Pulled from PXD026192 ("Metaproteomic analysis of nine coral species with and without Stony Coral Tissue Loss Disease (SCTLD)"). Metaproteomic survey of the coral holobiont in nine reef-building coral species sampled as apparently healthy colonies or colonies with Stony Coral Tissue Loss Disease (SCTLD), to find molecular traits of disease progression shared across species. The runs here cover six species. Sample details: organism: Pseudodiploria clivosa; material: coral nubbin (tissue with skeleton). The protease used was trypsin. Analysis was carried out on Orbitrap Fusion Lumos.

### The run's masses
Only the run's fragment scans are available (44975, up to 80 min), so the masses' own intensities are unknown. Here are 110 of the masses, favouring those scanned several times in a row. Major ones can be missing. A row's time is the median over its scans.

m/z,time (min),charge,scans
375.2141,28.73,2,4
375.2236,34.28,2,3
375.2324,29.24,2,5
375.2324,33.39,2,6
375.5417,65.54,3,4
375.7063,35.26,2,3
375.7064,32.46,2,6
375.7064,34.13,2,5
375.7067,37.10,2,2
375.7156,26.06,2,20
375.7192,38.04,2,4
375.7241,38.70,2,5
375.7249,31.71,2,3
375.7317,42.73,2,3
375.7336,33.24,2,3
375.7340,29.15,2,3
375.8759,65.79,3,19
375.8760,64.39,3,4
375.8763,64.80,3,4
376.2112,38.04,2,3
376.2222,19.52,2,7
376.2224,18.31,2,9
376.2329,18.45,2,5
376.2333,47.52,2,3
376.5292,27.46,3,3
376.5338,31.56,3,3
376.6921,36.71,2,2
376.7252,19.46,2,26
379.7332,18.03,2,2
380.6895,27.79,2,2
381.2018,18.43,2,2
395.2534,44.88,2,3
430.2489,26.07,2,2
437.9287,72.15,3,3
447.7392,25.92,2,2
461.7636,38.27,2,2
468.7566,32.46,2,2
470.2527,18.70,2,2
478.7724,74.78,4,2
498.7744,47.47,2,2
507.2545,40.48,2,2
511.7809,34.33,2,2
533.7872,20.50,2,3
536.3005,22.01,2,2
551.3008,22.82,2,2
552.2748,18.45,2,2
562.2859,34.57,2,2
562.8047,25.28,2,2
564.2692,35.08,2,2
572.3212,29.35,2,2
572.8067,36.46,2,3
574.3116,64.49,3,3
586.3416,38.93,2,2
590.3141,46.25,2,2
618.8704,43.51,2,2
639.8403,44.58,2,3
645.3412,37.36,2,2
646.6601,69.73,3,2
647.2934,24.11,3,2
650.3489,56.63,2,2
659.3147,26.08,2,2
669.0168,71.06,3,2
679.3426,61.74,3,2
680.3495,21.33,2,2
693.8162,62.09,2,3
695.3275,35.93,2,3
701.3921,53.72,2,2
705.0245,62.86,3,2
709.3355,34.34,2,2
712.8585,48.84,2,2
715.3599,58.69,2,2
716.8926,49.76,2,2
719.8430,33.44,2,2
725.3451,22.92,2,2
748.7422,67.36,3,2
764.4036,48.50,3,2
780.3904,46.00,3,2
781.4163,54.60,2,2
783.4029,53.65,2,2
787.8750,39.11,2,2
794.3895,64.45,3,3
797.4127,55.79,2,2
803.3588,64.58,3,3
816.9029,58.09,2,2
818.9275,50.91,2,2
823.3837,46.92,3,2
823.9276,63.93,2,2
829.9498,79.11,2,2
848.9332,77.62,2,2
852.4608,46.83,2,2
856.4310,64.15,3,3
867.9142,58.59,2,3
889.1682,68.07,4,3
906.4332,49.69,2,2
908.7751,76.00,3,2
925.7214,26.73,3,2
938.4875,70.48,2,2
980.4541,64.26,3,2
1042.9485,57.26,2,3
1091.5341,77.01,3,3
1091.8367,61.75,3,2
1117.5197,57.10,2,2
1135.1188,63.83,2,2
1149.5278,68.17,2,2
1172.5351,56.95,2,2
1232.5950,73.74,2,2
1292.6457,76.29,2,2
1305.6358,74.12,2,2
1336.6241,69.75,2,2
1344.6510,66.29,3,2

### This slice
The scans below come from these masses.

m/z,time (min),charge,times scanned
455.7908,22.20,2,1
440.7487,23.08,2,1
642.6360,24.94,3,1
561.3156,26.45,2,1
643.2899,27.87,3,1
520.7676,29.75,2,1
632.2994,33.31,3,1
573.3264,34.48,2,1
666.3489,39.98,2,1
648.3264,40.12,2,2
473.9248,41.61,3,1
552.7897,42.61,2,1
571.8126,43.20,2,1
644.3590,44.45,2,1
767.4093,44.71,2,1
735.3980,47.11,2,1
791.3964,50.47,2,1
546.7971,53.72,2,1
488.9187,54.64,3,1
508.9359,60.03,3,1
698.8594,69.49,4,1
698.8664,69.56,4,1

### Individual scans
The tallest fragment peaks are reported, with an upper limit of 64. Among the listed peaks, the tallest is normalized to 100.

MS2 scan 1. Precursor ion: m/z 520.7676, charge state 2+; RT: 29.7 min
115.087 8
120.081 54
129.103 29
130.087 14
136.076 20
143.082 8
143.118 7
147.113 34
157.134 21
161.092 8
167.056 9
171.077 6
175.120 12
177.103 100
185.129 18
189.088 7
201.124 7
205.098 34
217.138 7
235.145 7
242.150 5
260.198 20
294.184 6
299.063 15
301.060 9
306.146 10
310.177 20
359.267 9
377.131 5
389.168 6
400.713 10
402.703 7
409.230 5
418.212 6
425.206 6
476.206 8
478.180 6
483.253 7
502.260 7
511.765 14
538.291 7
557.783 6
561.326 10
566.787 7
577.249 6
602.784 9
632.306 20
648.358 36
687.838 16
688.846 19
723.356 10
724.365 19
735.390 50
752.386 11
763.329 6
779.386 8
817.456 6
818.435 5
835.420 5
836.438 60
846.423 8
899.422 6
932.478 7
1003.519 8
Explained peaks:
* 177.103 = a2
* 836.438 = y8
* 120.081 = Imm-F
* 735.390 = y7
* 648.358 = y6
* 205.098 = b2
* 147.113 = y1
* 129.103 = y1-18
* 260.198 = y2
* 130.087 = y1-17
* 511.765 = prec-18^2
* 561.326 = y5
* 306.146 = b3
* 359.267 = y3
* 161.092 = internal TS-28
* 483.253 = y9-18^2
* 189.088 = internal TS
* 171.077 = internal TS-18
* 389.168 = internal SSN[Deamidated]V
* 763.329 = b8-18
* 818.435 = y8-18
* 377.131 = internal SSSN[Deamidated]
Match: GFTSSSN[Deamidated]VIK (confidence 0.98)

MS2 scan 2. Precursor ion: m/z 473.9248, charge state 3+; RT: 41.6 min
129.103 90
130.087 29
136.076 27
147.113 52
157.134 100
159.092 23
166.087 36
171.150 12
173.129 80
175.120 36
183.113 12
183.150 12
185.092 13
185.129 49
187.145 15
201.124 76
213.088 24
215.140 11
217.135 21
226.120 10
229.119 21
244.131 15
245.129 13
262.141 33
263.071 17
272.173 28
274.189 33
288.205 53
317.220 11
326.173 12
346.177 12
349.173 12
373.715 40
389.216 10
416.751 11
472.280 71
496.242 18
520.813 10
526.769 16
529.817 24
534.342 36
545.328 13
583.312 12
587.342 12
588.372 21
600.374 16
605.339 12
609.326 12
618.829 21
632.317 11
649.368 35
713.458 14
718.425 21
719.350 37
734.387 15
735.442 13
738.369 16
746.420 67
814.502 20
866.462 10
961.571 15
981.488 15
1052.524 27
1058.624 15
Explained peaks: none
Match: no reliable match

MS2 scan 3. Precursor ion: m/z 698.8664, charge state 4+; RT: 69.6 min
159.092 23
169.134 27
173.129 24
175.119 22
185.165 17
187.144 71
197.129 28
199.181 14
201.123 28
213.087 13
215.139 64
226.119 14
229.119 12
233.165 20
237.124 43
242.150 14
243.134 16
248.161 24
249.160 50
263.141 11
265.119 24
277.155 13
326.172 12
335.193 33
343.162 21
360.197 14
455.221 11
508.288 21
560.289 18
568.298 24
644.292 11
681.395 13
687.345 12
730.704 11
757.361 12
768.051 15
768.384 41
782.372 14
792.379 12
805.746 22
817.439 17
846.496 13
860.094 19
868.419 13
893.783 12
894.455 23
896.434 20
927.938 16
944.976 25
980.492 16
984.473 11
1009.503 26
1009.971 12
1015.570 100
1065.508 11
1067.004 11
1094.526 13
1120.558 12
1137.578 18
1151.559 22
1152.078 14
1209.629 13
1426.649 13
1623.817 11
Explained peaks:
* 1015.570 = y9
* 335.193 = y3
* 201.123 = b2
* 944.976 = y17^2
* 173.129 = a2
* 248.161 = y2
* 568.298 = y10-17^2
* 159.092 = y3-18^2
* 508.288 = y9^2
* 980.492 = y18^2
* 326.172 = internal PDI
* 792.379 = b14^2
* 1623.817 = y15
Match: VTYINELAHQLGDEGHPDIELISTK (confidence 0.90)

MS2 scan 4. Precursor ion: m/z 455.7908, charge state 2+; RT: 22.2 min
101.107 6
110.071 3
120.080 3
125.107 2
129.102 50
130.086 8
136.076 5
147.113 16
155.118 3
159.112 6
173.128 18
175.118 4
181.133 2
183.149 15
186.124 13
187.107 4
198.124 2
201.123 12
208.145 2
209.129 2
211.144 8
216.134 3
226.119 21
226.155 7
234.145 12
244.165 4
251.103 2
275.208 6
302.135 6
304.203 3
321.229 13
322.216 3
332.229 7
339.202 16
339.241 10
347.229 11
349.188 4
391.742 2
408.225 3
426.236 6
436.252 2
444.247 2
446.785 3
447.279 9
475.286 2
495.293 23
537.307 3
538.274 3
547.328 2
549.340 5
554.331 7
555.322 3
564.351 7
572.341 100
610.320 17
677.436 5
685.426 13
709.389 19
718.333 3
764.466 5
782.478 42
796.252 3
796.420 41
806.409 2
Explained peaks:
* 572.341 = y5
* 129.102 = y1-18
* 782.478 = y7
* 226.119 = internal PQ
* 173.128 = internal LS-28
* 339.202 = internal IPQ
* 147.113 = y1
* 183.149 = internal PI-28
* 685.426 = y6
* 321.229 = b3-18
* 201.123 = internal LS
* 234.145 = y2
* 347.229 = y3
* 339.241 = b3
* 447.279 = prec-17^2
* 130.086 = y1-17
* 211.144 = internal PI
* 564.351 = b5
* 554.331 = y5-18
* 226.155 = b2
* 101.107 = a1
* 426.236 = internal PQLS
* 764.466 = b7
* 677.436 = b6
* 549.340 = internal PIPQL
* 322.216 = b3-17
* 446.785 = prec-18^2
* 216.134 = y2-18
* 209.129 = b2-17
* 391.742 = y7^2
* 475.286 = y4
* 198.124 = internal PQ-28
* 208.145 = b2-18
* 547.328 = b5-17
Match: KPIPQLSK (confidence 0.99)

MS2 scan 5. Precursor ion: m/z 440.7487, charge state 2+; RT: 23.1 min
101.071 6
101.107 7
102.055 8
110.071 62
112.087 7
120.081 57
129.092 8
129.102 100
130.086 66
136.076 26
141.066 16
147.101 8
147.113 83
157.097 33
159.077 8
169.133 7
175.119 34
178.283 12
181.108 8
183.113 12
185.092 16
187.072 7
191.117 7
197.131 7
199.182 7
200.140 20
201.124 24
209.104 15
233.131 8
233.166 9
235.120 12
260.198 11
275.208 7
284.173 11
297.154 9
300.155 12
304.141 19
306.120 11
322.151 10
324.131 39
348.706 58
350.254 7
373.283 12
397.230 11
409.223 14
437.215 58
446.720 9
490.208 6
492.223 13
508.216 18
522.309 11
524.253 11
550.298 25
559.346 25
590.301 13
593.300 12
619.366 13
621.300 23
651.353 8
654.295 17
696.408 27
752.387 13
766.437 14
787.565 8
Explained peaks:
* 129.102 = y1-18
* 147.113 = y1
* 130.086 = y1-17
* 110.071 = Imm-H
* 348.706 = y6^2
* 437.215 = internal HADI
* 324.131 = internal HAD
* 157.097 = a2
* 696.408 = y6
* 559.346 = y5
* 621.300 = b6
* 304.141 = b3-18
* 508.216 = b5
* 185.092 = b2
* 300.155 = internal ADI
* 373.283 = y3
* 397.230 = y7^2
* 260.198 = y2
* 322.151 = b3
* 101.107 = Imm-K
* 490.208 = b5-18
Match: SPHADILK (confidence 0.85); anything else (confidence 0.15)

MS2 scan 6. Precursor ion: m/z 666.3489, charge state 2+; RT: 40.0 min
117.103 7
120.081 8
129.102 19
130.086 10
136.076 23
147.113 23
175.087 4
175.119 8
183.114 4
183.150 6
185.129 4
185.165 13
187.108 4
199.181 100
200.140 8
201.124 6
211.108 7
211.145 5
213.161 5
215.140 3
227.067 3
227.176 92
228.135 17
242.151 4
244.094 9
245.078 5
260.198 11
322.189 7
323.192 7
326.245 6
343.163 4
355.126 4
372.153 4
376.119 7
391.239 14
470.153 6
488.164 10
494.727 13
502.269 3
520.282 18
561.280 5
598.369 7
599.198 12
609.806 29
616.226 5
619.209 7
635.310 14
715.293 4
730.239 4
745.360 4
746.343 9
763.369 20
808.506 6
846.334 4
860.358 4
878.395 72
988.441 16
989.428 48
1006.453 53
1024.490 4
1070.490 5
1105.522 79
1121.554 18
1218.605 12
Explained peaks:
* 199.181 = a2
* 227.176 = b2
* 1105.522 = y9
* 878.395 = y7
* 1006.453 = y8
* 989.428 = y8-17
* 609.806 = y10^2
* 147.113 = y1
* 763.369 = y6
* 129.102 = y1-18
* 520.282 = y4
* 228.135 = internal VQ
* 988.441 = y8-18
* 635.310 = y5
* 391.239 = y3
* 494.727 = y8-18^2
* 185.165 = internal LV-28
* 1218.605 = y10
* 260.198 = y2
* 130.086 = y1-17
* 488.164 = internal N[Deamidated]QDE
* 244.094 = internal QN[Deamidated]
* 746.343 = y6-17
* 200.140 = internal VQ-28
* 376.119 = internal DEM
* 326.245 = b3
* 213.161 = internal LV
* 245.078 = internal DE
* 343.163 = internal VQN[Deamidated]
* 745.360 = y6-18
* 372.153 = internal QN[Deamidated]Q
* 502.269 = y4-18
* 227.067 = internal DE-18
Match: LLVQN[Deamidated]QDEMLK (confidence 0.85); LLVQN[Deamidated]QDEMIK (confidence 0.15)
Mass alone cannot separate the I and L versions.

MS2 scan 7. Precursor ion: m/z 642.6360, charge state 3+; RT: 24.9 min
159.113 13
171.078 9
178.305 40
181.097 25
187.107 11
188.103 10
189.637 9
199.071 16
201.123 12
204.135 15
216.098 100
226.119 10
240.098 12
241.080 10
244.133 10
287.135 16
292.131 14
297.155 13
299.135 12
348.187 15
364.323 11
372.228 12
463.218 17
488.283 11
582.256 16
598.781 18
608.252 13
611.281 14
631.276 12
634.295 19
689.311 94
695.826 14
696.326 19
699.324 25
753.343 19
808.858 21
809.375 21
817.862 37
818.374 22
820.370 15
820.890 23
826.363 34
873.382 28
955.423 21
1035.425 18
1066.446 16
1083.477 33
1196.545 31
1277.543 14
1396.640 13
Explained peaks:
* 216.098 = b2
* 689.311 = y6
* 826.363 = y7
* 1083.477 = y9
* 1196.545 = y10
* 955.423 = y8
* 634.295 = y11^2
* 598.781 = y10^2
* 463.218 = y4
* 287.135 = b3
* 1066.446 = y9-17
* 199.071 = b2-17
* 348.187 = y3
* 820.370 = y15^2
* 1396.640 = y12
* 159.113 = internal SV-28
* 187.107 = internal SV
* 244.133 = y2-17
* 188.103 = a2
Match: TNAGSVEAIQEHPEDSNK (confidence 0.99)

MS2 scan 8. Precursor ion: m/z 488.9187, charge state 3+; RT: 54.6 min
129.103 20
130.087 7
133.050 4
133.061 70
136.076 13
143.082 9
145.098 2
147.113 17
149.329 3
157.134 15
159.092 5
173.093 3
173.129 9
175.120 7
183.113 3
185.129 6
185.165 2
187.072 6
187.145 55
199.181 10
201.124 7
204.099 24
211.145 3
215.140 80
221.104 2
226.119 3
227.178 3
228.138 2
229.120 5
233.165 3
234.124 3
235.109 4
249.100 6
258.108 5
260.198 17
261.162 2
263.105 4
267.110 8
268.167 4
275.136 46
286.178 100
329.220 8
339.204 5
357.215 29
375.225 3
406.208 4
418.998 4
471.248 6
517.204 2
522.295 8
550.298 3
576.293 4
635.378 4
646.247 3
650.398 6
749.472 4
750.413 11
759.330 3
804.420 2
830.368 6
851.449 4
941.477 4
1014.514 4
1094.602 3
Explained peaks:
* 286.178 = a3
* 357.215 = y3-18
* 129.103 = y1-18
* 260.198 = y2
* 147.113 = y1
* 157.134 = a2
* 136.076 = Imm-Y
* 750.413 = y6
* 522.295 = y4
* 130.087 = y1-17
* 830.368 = b7
* 185.129 = b2
* 851.449 = y7
* 635.378 = y5
* 576.293 = y9^2
* 1014.514 = y8
* 226.119 = b4^2
* 375.225 = y3
* 517.204 = internal HYTD
Match: ALEHYTDIFDIK (confidence 0.99)

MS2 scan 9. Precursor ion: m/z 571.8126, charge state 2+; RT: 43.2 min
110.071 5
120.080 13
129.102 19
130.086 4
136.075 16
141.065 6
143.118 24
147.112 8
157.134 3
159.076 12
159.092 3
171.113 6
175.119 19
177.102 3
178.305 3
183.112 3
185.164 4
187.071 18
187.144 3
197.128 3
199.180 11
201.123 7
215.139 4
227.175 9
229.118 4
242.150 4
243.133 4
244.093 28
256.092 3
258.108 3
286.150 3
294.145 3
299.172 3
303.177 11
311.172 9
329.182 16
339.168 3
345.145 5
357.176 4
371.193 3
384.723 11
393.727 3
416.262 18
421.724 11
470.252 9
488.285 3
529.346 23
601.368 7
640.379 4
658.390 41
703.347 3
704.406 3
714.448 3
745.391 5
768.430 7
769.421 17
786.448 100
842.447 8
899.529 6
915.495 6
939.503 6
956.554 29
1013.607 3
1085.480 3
Explained peaks:
* 786.448 = y6
* 658.390 = y5
* 956.554 = y8
* 244.093 = b3
* 143.118 = internal GI-28
* 529.346 = y4
* 175.119 = y1
* 416.262 = y3
* 187.071 = b2
* 769.421 = y6-17
* 329.182 = a4
* 159.076 = a2
* 199.180 = internal LL-28
* 303.177 = y2
* 384.723 = y6-18^2
* 227.175 = internal LL
* 768.430 = y6-18
* 171.113 = internal GI
* 899.529 = y7
* 215.139 = internal EL-28
* 242.150 = internal IQ
* 243.133 = internal EL
* 357.176 = b4
* 640.379 = y5-18
* 258.108 = internal QE
* 286.150 = y2-17
* 299.172 = internal GIQ
* 339.168 = b4-18
* 371.193 = internal IQE
* 393.727 = y6^2
Match: GEGIQELLQR (confidence 0.99)

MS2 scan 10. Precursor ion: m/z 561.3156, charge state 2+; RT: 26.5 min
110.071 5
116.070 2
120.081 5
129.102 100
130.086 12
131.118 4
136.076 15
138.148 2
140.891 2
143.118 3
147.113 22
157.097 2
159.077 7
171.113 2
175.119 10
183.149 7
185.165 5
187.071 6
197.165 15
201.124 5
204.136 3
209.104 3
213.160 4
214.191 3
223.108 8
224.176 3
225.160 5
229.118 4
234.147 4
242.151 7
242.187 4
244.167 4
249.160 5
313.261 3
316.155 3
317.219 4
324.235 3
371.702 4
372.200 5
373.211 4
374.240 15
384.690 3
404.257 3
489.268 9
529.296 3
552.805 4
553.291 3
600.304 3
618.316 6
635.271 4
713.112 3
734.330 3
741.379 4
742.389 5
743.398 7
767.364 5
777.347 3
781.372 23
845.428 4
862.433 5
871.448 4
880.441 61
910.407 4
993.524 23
Explained peaks:
* 129.102 = y1-18
* 880.441 = y8
* 993.524 = y9
* 781.372 = y7
* 147.113 = y1
* 374.240 = y4
* 136.076 = Imm-Y
* 130.086 = y1-17
* 489.268 = y5
* 618.316 = y6
* 185.165 = internal IV-28
* 862.433 = b8
* 225.160 = b2-17
* 213.160 = internal IV
* 317.219 = y3
* 242.187 = b2
* 552.805 = prec-17^2
* 313.261 = a3
* 224.176 = b2-18
* 600.304 = y6-18
* 143.118 = internal GI-28
* 214.191 = a2
* 171.113 = internal GI
Match: KIVYEDGGIK (confidence 0.99)

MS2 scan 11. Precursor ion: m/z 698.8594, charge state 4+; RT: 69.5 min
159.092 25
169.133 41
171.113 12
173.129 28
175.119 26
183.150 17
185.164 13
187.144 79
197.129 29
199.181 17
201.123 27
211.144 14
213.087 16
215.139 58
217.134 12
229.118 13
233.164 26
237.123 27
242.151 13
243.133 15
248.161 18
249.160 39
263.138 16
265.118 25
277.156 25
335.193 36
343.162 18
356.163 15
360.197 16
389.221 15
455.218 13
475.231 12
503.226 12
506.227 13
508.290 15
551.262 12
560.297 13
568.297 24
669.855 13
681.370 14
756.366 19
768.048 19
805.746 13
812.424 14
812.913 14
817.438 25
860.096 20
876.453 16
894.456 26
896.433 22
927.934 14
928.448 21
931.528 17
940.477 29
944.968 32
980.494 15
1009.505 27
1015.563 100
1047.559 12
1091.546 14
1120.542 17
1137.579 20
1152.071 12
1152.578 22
Same precursor as scan 3 and at about the same time. The peaks in common include scan 3's b2, y2, y3, y9, y9^2, y17^2 and y18^2.
Explained peaks:
* 1015.563 = y9
* 335.193 = y3
* 944.968 = y17^2
* 173.129 = a2
* 201.123 = b2
* 159.092 = y3-18^2
* 568.297 = y10-17^2
* 1152.578 = b10-17
* 248.161 = y2
* 876.453 = y16^2
* 508.290 = y9^2
* 980.494 = y18^2
* 812.424 = y15^2
* 669.855 = y12^2
Match: VTYINELAHQLGDEGHPDIELISTK (confidence 0.90)

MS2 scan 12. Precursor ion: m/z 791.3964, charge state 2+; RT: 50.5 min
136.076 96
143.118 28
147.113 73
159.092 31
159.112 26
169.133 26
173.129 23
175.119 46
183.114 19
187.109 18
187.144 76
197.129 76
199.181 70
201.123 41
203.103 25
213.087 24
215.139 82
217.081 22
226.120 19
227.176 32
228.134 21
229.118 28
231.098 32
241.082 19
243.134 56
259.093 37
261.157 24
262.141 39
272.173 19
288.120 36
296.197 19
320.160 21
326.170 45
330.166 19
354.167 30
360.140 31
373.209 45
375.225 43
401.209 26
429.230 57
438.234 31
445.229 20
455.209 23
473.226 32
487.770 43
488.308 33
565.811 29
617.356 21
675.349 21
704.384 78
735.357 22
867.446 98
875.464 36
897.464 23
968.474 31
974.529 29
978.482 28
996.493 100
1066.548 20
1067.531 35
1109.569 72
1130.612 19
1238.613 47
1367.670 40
Explained peaks:
* 996.493 = y8
* 867.446 = y7
* 136.076 = Imm-Y
* 215.139 = b2
* 704.384 = y6
* 197.129 = b2-18
* 187.144 = a2
* 147.113 = y1
* 1109.569 = y9
* 199.181 = internal LL-28
* 243.134 = internal EL
* 1238.613 = y10
* 326.170 = b3-18
* 375.225 = y3
* 201.123 = internal DL-28
* 1367.670 = y11
* 262.141 = y2
* 259.093 = internal EE
* 488.308 = y4
* 231.098 = internal TE
* 227.176 = internal LL
* 473.226 = b4
* 360.140 = internal TEE
* 978.482 = y8-18
* 229.118 = internal DL
* 203.103 = internal TE-28
* 213.087 = internal TE-18
* 455.209 = b4-18
* 217.081 = internal TD
* 445.229 = a4
* 330.166 = internal TDL
* 241.082 = internal EE-18
Match: LTEELEYTDLLDK (confidence 0.90)

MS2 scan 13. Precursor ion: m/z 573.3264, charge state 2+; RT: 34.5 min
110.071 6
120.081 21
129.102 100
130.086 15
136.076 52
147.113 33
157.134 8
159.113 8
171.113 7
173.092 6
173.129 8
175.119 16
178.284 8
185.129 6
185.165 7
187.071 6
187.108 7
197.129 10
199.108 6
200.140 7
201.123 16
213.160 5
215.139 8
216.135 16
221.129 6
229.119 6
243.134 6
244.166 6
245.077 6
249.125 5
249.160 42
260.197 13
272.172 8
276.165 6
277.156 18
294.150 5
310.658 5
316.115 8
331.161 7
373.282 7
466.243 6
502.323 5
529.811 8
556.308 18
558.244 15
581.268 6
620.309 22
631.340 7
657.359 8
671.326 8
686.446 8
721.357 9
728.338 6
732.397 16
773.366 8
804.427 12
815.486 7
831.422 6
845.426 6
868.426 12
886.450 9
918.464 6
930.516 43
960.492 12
Explained peaks:
* 129.102 = y1-18
* 930.516 = y8
* 147.113 = y1
* 216.135 = b2
* 130.086 = y1-17
* 260.197 = y2
* 886.450 = b8
* 316.115 = internal DEA
* 529.811 = y9^2
* 773.366 = b7
* 686.446 = y6
* 331.161 = b3
* 815.486 = y7
* 373.282 = y3
* 199.108 = b2-17
* 502.323 = y4
Match: SKDEALEIIK (confidence 0.99)

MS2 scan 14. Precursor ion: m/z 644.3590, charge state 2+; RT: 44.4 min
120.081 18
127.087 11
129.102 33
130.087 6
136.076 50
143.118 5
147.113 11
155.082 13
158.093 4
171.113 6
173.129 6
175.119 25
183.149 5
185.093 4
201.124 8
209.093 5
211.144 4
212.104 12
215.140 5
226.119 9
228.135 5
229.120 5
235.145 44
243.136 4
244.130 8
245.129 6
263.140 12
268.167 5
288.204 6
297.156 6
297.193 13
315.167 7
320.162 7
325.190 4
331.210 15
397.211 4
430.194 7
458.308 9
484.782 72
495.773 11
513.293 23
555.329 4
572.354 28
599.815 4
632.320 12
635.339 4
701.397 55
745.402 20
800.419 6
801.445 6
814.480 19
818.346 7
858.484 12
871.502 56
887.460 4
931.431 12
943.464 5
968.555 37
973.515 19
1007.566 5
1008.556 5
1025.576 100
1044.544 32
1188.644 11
Explained peaks:
* 1025.576 = y10
* 484.782 = y9^2
* 871.502 = y8
* 701.397 = y6
* 136.076 = Imm-Y
* 235.145 = a2
* 968.555 = y9
* 572.354 = y5
* 175.119 = y1
* 513.293 = y10^2
* 814.480 = y7
* 155.082 = internal GP
* 263.140 = b2
* 212.104 = internal GPG
* 1188.644 = y11
* 127.087 = internal GP-28
* 458.308 = y4
* 320.162 = b3
* 288.204 = y2
* 245.129 = b2-18
* 171.113 = internal GL
* 215.140 = internal LE-28
* 268.167 = internal PGL
* 1008.556 = y10-17
* 1007.566 = y10-18
* 143.118 = internal GL-28
* 325.190 = internal GPGL
* 397.211 = internal PGLE
* 243.136 = internal LE
* 158.093 = y1-17
* 555.329 = y5-17
Match: VYGPGLENGLLR (confidence 0.99)

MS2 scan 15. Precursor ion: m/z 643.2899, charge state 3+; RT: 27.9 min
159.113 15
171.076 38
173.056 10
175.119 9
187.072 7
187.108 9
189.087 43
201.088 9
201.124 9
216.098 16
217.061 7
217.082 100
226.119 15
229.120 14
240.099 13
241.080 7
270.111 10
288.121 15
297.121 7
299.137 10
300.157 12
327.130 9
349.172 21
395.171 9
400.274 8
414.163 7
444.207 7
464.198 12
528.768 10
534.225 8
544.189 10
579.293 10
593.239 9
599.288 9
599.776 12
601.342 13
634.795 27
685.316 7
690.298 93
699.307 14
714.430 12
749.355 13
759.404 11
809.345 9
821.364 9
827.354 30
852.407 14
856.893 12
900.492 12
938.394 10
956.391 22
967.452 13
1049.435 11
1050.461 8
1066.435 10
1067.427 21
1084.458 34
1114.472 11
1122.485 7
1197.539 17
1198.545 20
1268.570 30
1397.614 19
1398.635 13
Explained peaks:
* 217.082 = b2
* 690.298 = y6
* 189.087 = a2
* 1084.458 = y9
* 827.354 = y7
* 1268.570 = y11
* 634.795 = y11^2
* 956.391 = y8
* 1067.427 = y9-17
* 349.172 = y3
* 1198.545 = y10 M+1
* 1397.614 = y12
* 1197.539 = y10
* 216.098 = internal AGS
* 159.113 = internal SV-28
* 288.121 = b3
* 229.120 = internal VE
* 699.307 = y12^2
* 464.198 = y4
* 300.157 = internal VEA
* 1066.435 = y9-18
* 544.189 = internal PEDSN[Deamidated]
* 270.111 = b3-18
* 938.394 = y8-18
* 187.108 = internal SV
* 201.124 = internal VE-28
* 809.345 = y7-18
* 327.130 = b4-18
* 201.088 = internal EA
* 593.239 = y5
* 534.225 = y9-17^2
* 297.121 = y5^2
* 187.072 = internal N[Deamidated]A
* 414.163 = b5-18
Match: TN[Deamidated]AGSVEAIQEHPEDSN[Deamidated]K (confidence 0.90)

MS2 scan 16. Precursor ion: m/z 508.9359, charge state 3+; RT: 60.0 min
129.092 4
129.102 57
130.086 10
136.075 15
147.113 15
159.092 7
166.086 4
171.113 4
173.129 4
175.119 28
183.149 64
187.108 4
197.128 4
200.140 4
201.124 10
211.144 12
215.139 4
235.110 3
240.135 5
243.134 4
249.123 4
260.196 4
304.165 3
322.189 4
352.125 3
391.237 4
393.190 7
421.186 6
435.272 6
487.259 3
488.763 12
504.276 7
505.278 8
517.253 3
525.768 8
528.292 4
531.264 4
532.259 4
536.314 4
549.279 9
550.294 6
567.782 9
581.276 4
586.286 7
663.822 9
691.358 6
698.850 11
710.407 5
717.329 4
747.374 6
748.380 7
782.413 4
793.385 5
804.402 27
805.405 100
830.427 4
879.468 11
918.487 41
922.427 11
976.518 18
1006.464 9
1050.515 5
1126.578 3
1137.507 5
Explained peaks:
* 129.102 = y1-18
* 976.518 = y8
* 136.075 = Imm-Y
* 147.113 = y1
* 488.763 = y8^2
* 698.850 = y12^2
* 879.468 = y7
* 130.086 = y1-17
* 567.782 = b10^2
* 549.279 = b5
* 260.196 = y2
* 391.237 = y3
* 531.264 = b5-18
* 782.413 = y6
Match: KPADHPPYLDMIK (confidence 0.99)

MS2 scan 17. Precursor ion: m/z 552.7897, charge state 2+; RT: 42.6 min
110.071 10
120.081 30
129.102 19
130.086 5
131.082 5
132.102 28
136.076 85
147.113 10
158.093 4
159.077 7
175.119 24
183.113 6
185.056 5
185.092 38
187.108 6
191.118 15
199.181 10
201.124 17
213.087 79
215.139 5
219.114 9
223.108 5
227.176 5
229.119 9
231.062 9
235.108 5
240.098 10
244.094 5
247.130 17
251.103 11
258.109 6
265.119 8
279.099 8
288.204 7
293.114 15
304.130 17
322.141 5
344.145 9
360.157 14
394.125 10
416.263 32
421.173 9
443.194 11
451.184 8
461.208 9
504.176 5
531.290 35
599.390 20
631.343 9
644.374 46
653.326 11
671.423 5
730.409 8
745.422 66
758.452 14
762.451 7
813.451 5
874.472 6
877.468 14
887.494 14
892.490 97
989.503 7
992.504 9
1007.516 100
Explained peaks:
* 1007.516 = y8
* 892.490 = y7
* 213.087 = b2
* 745.422 = y6
* 644.374 = y5
* 185.092 = a2
* 531.290 = y4
* 416.263 = y3
* 120.081 = Imm-F
* 175.119 = y1
* 201.124 = internal ID-28
* 360.157 = b3
* 443.194 = b4-18
* 461.208 = b4
* 229.119 = internal ID
* 989.503 = y8-18
* 288.204 = y2
* 874.472 = y7-18
* 215.139 = internal TI
* 244.094 = internal DQ
* 158.093 = y1-17
Match: PN[Deamidated]FTIDQIR (confidence 0.99)

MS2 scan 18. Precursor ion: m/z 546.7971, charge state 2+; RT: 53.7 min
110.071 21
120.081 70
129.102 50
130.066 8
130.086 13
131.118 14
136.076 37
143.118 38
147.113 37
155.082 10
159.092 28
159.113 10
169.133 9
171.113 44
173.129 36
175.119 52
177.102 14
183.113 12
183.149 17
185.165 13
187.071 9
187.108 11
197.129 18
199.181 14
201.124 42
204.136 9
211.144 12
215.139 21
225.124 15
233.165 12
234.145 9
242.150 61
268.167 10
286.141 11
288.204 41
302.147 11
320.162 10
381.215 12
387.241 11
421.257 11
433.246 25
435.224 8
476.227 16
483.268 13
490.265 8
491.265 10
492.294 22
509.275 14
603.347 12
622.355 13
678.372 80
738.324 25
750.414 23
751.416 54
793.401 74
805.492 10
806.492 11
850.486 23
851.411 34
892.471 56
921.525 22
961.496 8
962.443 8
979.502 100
Explained peaks:
* 979.502 = y8
* 678.372 = y5
* 793.401 = y6
* 120.081 = Imm-F
* 892.471 = y7
* 175.119 = y1
* 201.124 = b2
* 173.129 = a2
* 159.092 = Imm-W
* 492.294 = y4
* 183.113 = b2-18
* 421.257 = y3
* 961.496 = y8-18
Match: ISVDWAFVR (confidence 0.99)

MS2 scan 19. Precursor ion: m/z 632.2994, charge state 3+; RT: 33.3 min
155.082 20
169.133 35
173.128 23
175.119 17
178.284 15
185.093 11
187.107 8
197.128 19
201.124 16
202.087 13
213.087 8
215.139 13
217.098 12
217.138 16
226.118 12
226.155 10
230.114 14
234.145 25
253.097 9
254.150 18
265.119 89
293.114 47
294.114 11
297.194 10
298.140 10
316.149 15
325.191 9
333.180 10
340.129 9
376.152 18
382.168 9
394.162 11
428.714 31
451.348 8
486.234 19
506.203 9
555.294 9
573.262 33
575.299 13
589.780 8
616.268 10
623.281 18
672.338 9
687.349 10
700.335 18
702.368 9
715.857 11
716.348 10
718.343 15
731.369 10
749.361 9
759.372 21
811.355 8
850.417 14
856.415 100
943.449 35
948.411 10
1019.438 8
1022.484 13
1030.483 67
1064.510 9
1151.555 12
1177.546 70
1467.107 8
Explained peaks: none
Match: none found

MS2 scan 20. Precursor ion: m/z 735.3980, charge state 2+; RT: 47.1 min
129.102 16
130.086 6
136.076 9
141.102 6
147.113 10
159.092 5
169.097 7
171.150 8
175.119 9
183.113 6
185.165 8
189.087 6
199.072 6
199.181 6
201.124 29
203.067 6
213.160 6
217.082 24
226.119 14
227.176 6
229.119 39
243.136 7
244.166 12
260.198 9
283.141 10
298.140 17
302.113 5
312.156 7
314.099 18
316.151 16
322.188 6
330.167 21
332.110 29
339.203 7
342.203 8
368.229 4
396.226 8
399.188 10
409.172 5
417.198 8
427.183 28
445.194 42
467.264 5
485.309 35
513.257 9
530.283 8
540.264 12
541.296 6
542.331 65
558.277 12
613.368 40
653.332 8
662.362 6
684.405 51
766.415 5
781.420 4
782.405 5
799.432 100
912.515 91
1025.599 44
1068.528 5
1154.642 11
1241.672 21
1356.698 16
Explained peaks:
* 799.432 = y8
* 912.515 = y9
* 542.331 = y5
* 684.405 = y7
* 1025.599 = y10
* 445.194 = b4
* 613.368 = y6
* 229.119 = b2
* 485.309 = y4
* 332.110 = internal DSE
* 201.124 = a2
* 427.183 = b4-18
* 217.082 = internal SE
* 1241.672 = y12
* 330.167 = internal SEL
* 314.099 = internal DSE-18
* 298.140 = b3-18
* 1356.698 = y13
* 129.102 = y1-18
* 316.151 = b3
* 226.119 = internal PQ
* 558.277 = b5
* 540.264 = b5-18
* 1154.642 = y11
* 283.141 = internal GPQ
* 147.113 = y1
* 260.198 = y2
* 530.283 = a5
* 417.198 = a4
* 342.203 = internal LLD
* 396.226 = internal GPQL
* 243.136 = internal EL
* 339.203 = internal PQL
* 312.156 = internal SEL-18
* 203.067 = internal DS
* 227.176 = internal LL
* 199.181 = internal LL-28
* 199.072 = internal SE-18
* 189.087 = internal SE-28
* 130.086 = y1-17
* 782.405 = y8-17
* 781.420 = y8-18
Match: IDSELLDAAGPQLK (confidence 0.99)

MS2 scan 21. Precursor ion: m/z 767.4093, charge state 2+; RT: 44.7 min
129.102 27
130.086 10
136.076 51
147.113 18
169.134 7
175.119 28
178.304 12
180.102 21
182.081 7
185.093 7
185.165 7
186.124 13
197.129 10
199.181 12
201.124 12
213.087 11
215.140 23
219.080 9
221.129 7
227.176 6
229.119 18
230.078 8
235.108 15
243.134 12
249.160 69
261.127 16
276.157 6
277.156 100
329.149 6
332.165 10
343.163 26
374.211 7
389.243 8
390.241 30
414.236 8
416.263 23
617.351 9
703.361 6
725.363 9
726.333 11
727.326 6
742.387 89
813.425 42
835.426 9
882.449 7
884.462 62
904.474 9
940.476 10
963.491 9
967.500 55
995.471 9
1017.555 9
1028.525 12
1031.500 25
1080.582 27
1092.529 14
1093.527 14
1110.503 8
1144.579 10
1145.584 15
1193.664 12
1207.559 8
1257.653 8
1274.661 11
Explained peaks:
* 277.156 = b2
* 742.387 = y6
* 249.160 = a2
* 884.462 = y8
* 967.500 = y9-64
* 136.076 = Imm-Y
* 813.425 = y7
* 390.241 = b3
* 175.119 = y1
* 1080.582 = y10-64
* 343.163 = internal NDI
* 1031.500 = y9
* 416.263 = y3
* 229.119 = internal DI
* 261.127 = internal IM[Oxidation]
* 1145.584 = y10 M+1
* 1193.664 = y11-64
* 201.124 = internal DI-28
* 199.181 = internal LI-28
* 1144.579 = y10
* 332.165 = internal IM[Oxidation]A
* 725.363 = y6-17
* 219.080 = internal M[Oxidation]A
* 230.078 = internal ND
* 374.211 = internal LIM[Oxidation]
* 227.176 = internal LI
Match: IYLIM[Oxidation]AAPNDIQR (confidence 0.99)

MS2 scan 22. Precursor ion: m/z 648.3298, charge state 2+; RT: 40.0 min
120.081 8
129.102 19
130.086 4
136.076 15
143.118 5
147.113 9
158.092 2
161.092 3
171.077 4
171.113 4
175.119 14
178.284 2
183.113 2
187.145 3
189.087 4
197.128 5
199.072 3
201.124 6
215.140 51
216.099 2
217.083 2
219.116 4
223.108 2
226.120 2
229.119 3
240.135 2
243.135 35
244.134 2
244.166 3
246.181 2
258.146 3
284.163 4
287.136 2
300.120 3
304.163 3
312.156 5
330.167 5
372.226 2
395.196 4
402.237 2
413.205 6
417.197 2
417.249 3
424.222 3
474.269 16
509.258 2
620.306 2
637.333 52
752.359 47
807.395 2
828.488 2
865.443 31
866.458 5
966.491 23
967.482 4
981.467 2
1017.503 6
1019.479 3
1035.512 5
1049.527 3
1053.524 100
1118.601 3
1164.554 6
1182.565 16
Explained peaks:
* 1053.524 = y9
* 637.333 = y5
* 215.140 = a2
* 752.359 = y6
* 243.135 = b2
* 865.443 = y7
* 966.491 = y8
* 1182.565 = y10
* 474.269 = y4
* 136.076 = Imm-Y
* 175.119 = y1
* 1164.554 = y10-18
* 201.124 = internal LN[Deamidated]-28
* 413.205 = b4-18
* 330.167 = b3
* 1035.512 = y9-18
* 143.118 = internal GL-28
* 312.156 = b3-18
* 189.087 = internal ST
* 171.077 = internal ST-18
* 171.113 = internal GL
* 304.163 = y2
* 417.249 = y3
* 229.119 = internal LN[Deamidated]
* 199.072 = internal ES-18
* 424.222 = y7-18^2
* 161.092 = internal ST-28
* 217.083 = internal ES
* 417.197 = internal STLN[Deamidated]
* 620.306 = y5-17
* 287.136 = y2-17
* 158.092 = y1-17
Match: LESTLN[Deamidated]YGLER (confidence 0.99)

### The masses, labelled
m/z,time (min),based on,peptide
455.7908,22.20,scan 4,KPIPQLSK
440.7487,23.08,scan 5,SPHADILK
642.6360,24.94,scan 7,TNAGSVEAIQEHPEDSNK
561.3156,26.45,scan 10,KIVYEDGGIK
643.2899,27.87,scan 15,TN[Deamidated]AGSVEAIQEHPEDSN[Deamidated]K
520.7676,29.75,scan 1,GFTSSSN[Deamidated]VIK
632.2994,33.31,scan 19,unlabelled
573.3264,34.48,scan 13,SKDEALEIIK
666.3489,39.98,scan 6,LLVQN[Deamidated]QDEMLK
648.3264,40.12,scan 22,LESTLN[Deamidated]YGLER
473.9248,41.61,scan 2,unlabelled
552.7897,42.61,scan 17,PN[Deamidated]FTIDQIR
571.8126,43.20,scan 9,GEGIQELLQR
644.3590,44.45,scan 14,VYGPGLENGLLR
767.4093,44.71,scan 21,IYLIM[Oxidation]AAPNDIQR
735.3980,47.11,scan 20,IDSELLDAAGPQLK
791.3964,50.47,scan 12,LTEELEYTDLLDK
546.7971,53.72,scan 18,ISVDWAFVR
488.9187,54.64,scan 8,ALEHYTDIFDIK
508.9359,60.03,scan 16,KPADHPPYLDMIK
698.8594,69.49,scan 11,VTYINELAHQLGDEGHPDIELISTK
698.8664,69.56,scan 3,VTYINELAHQLGDEGHPDIELISTK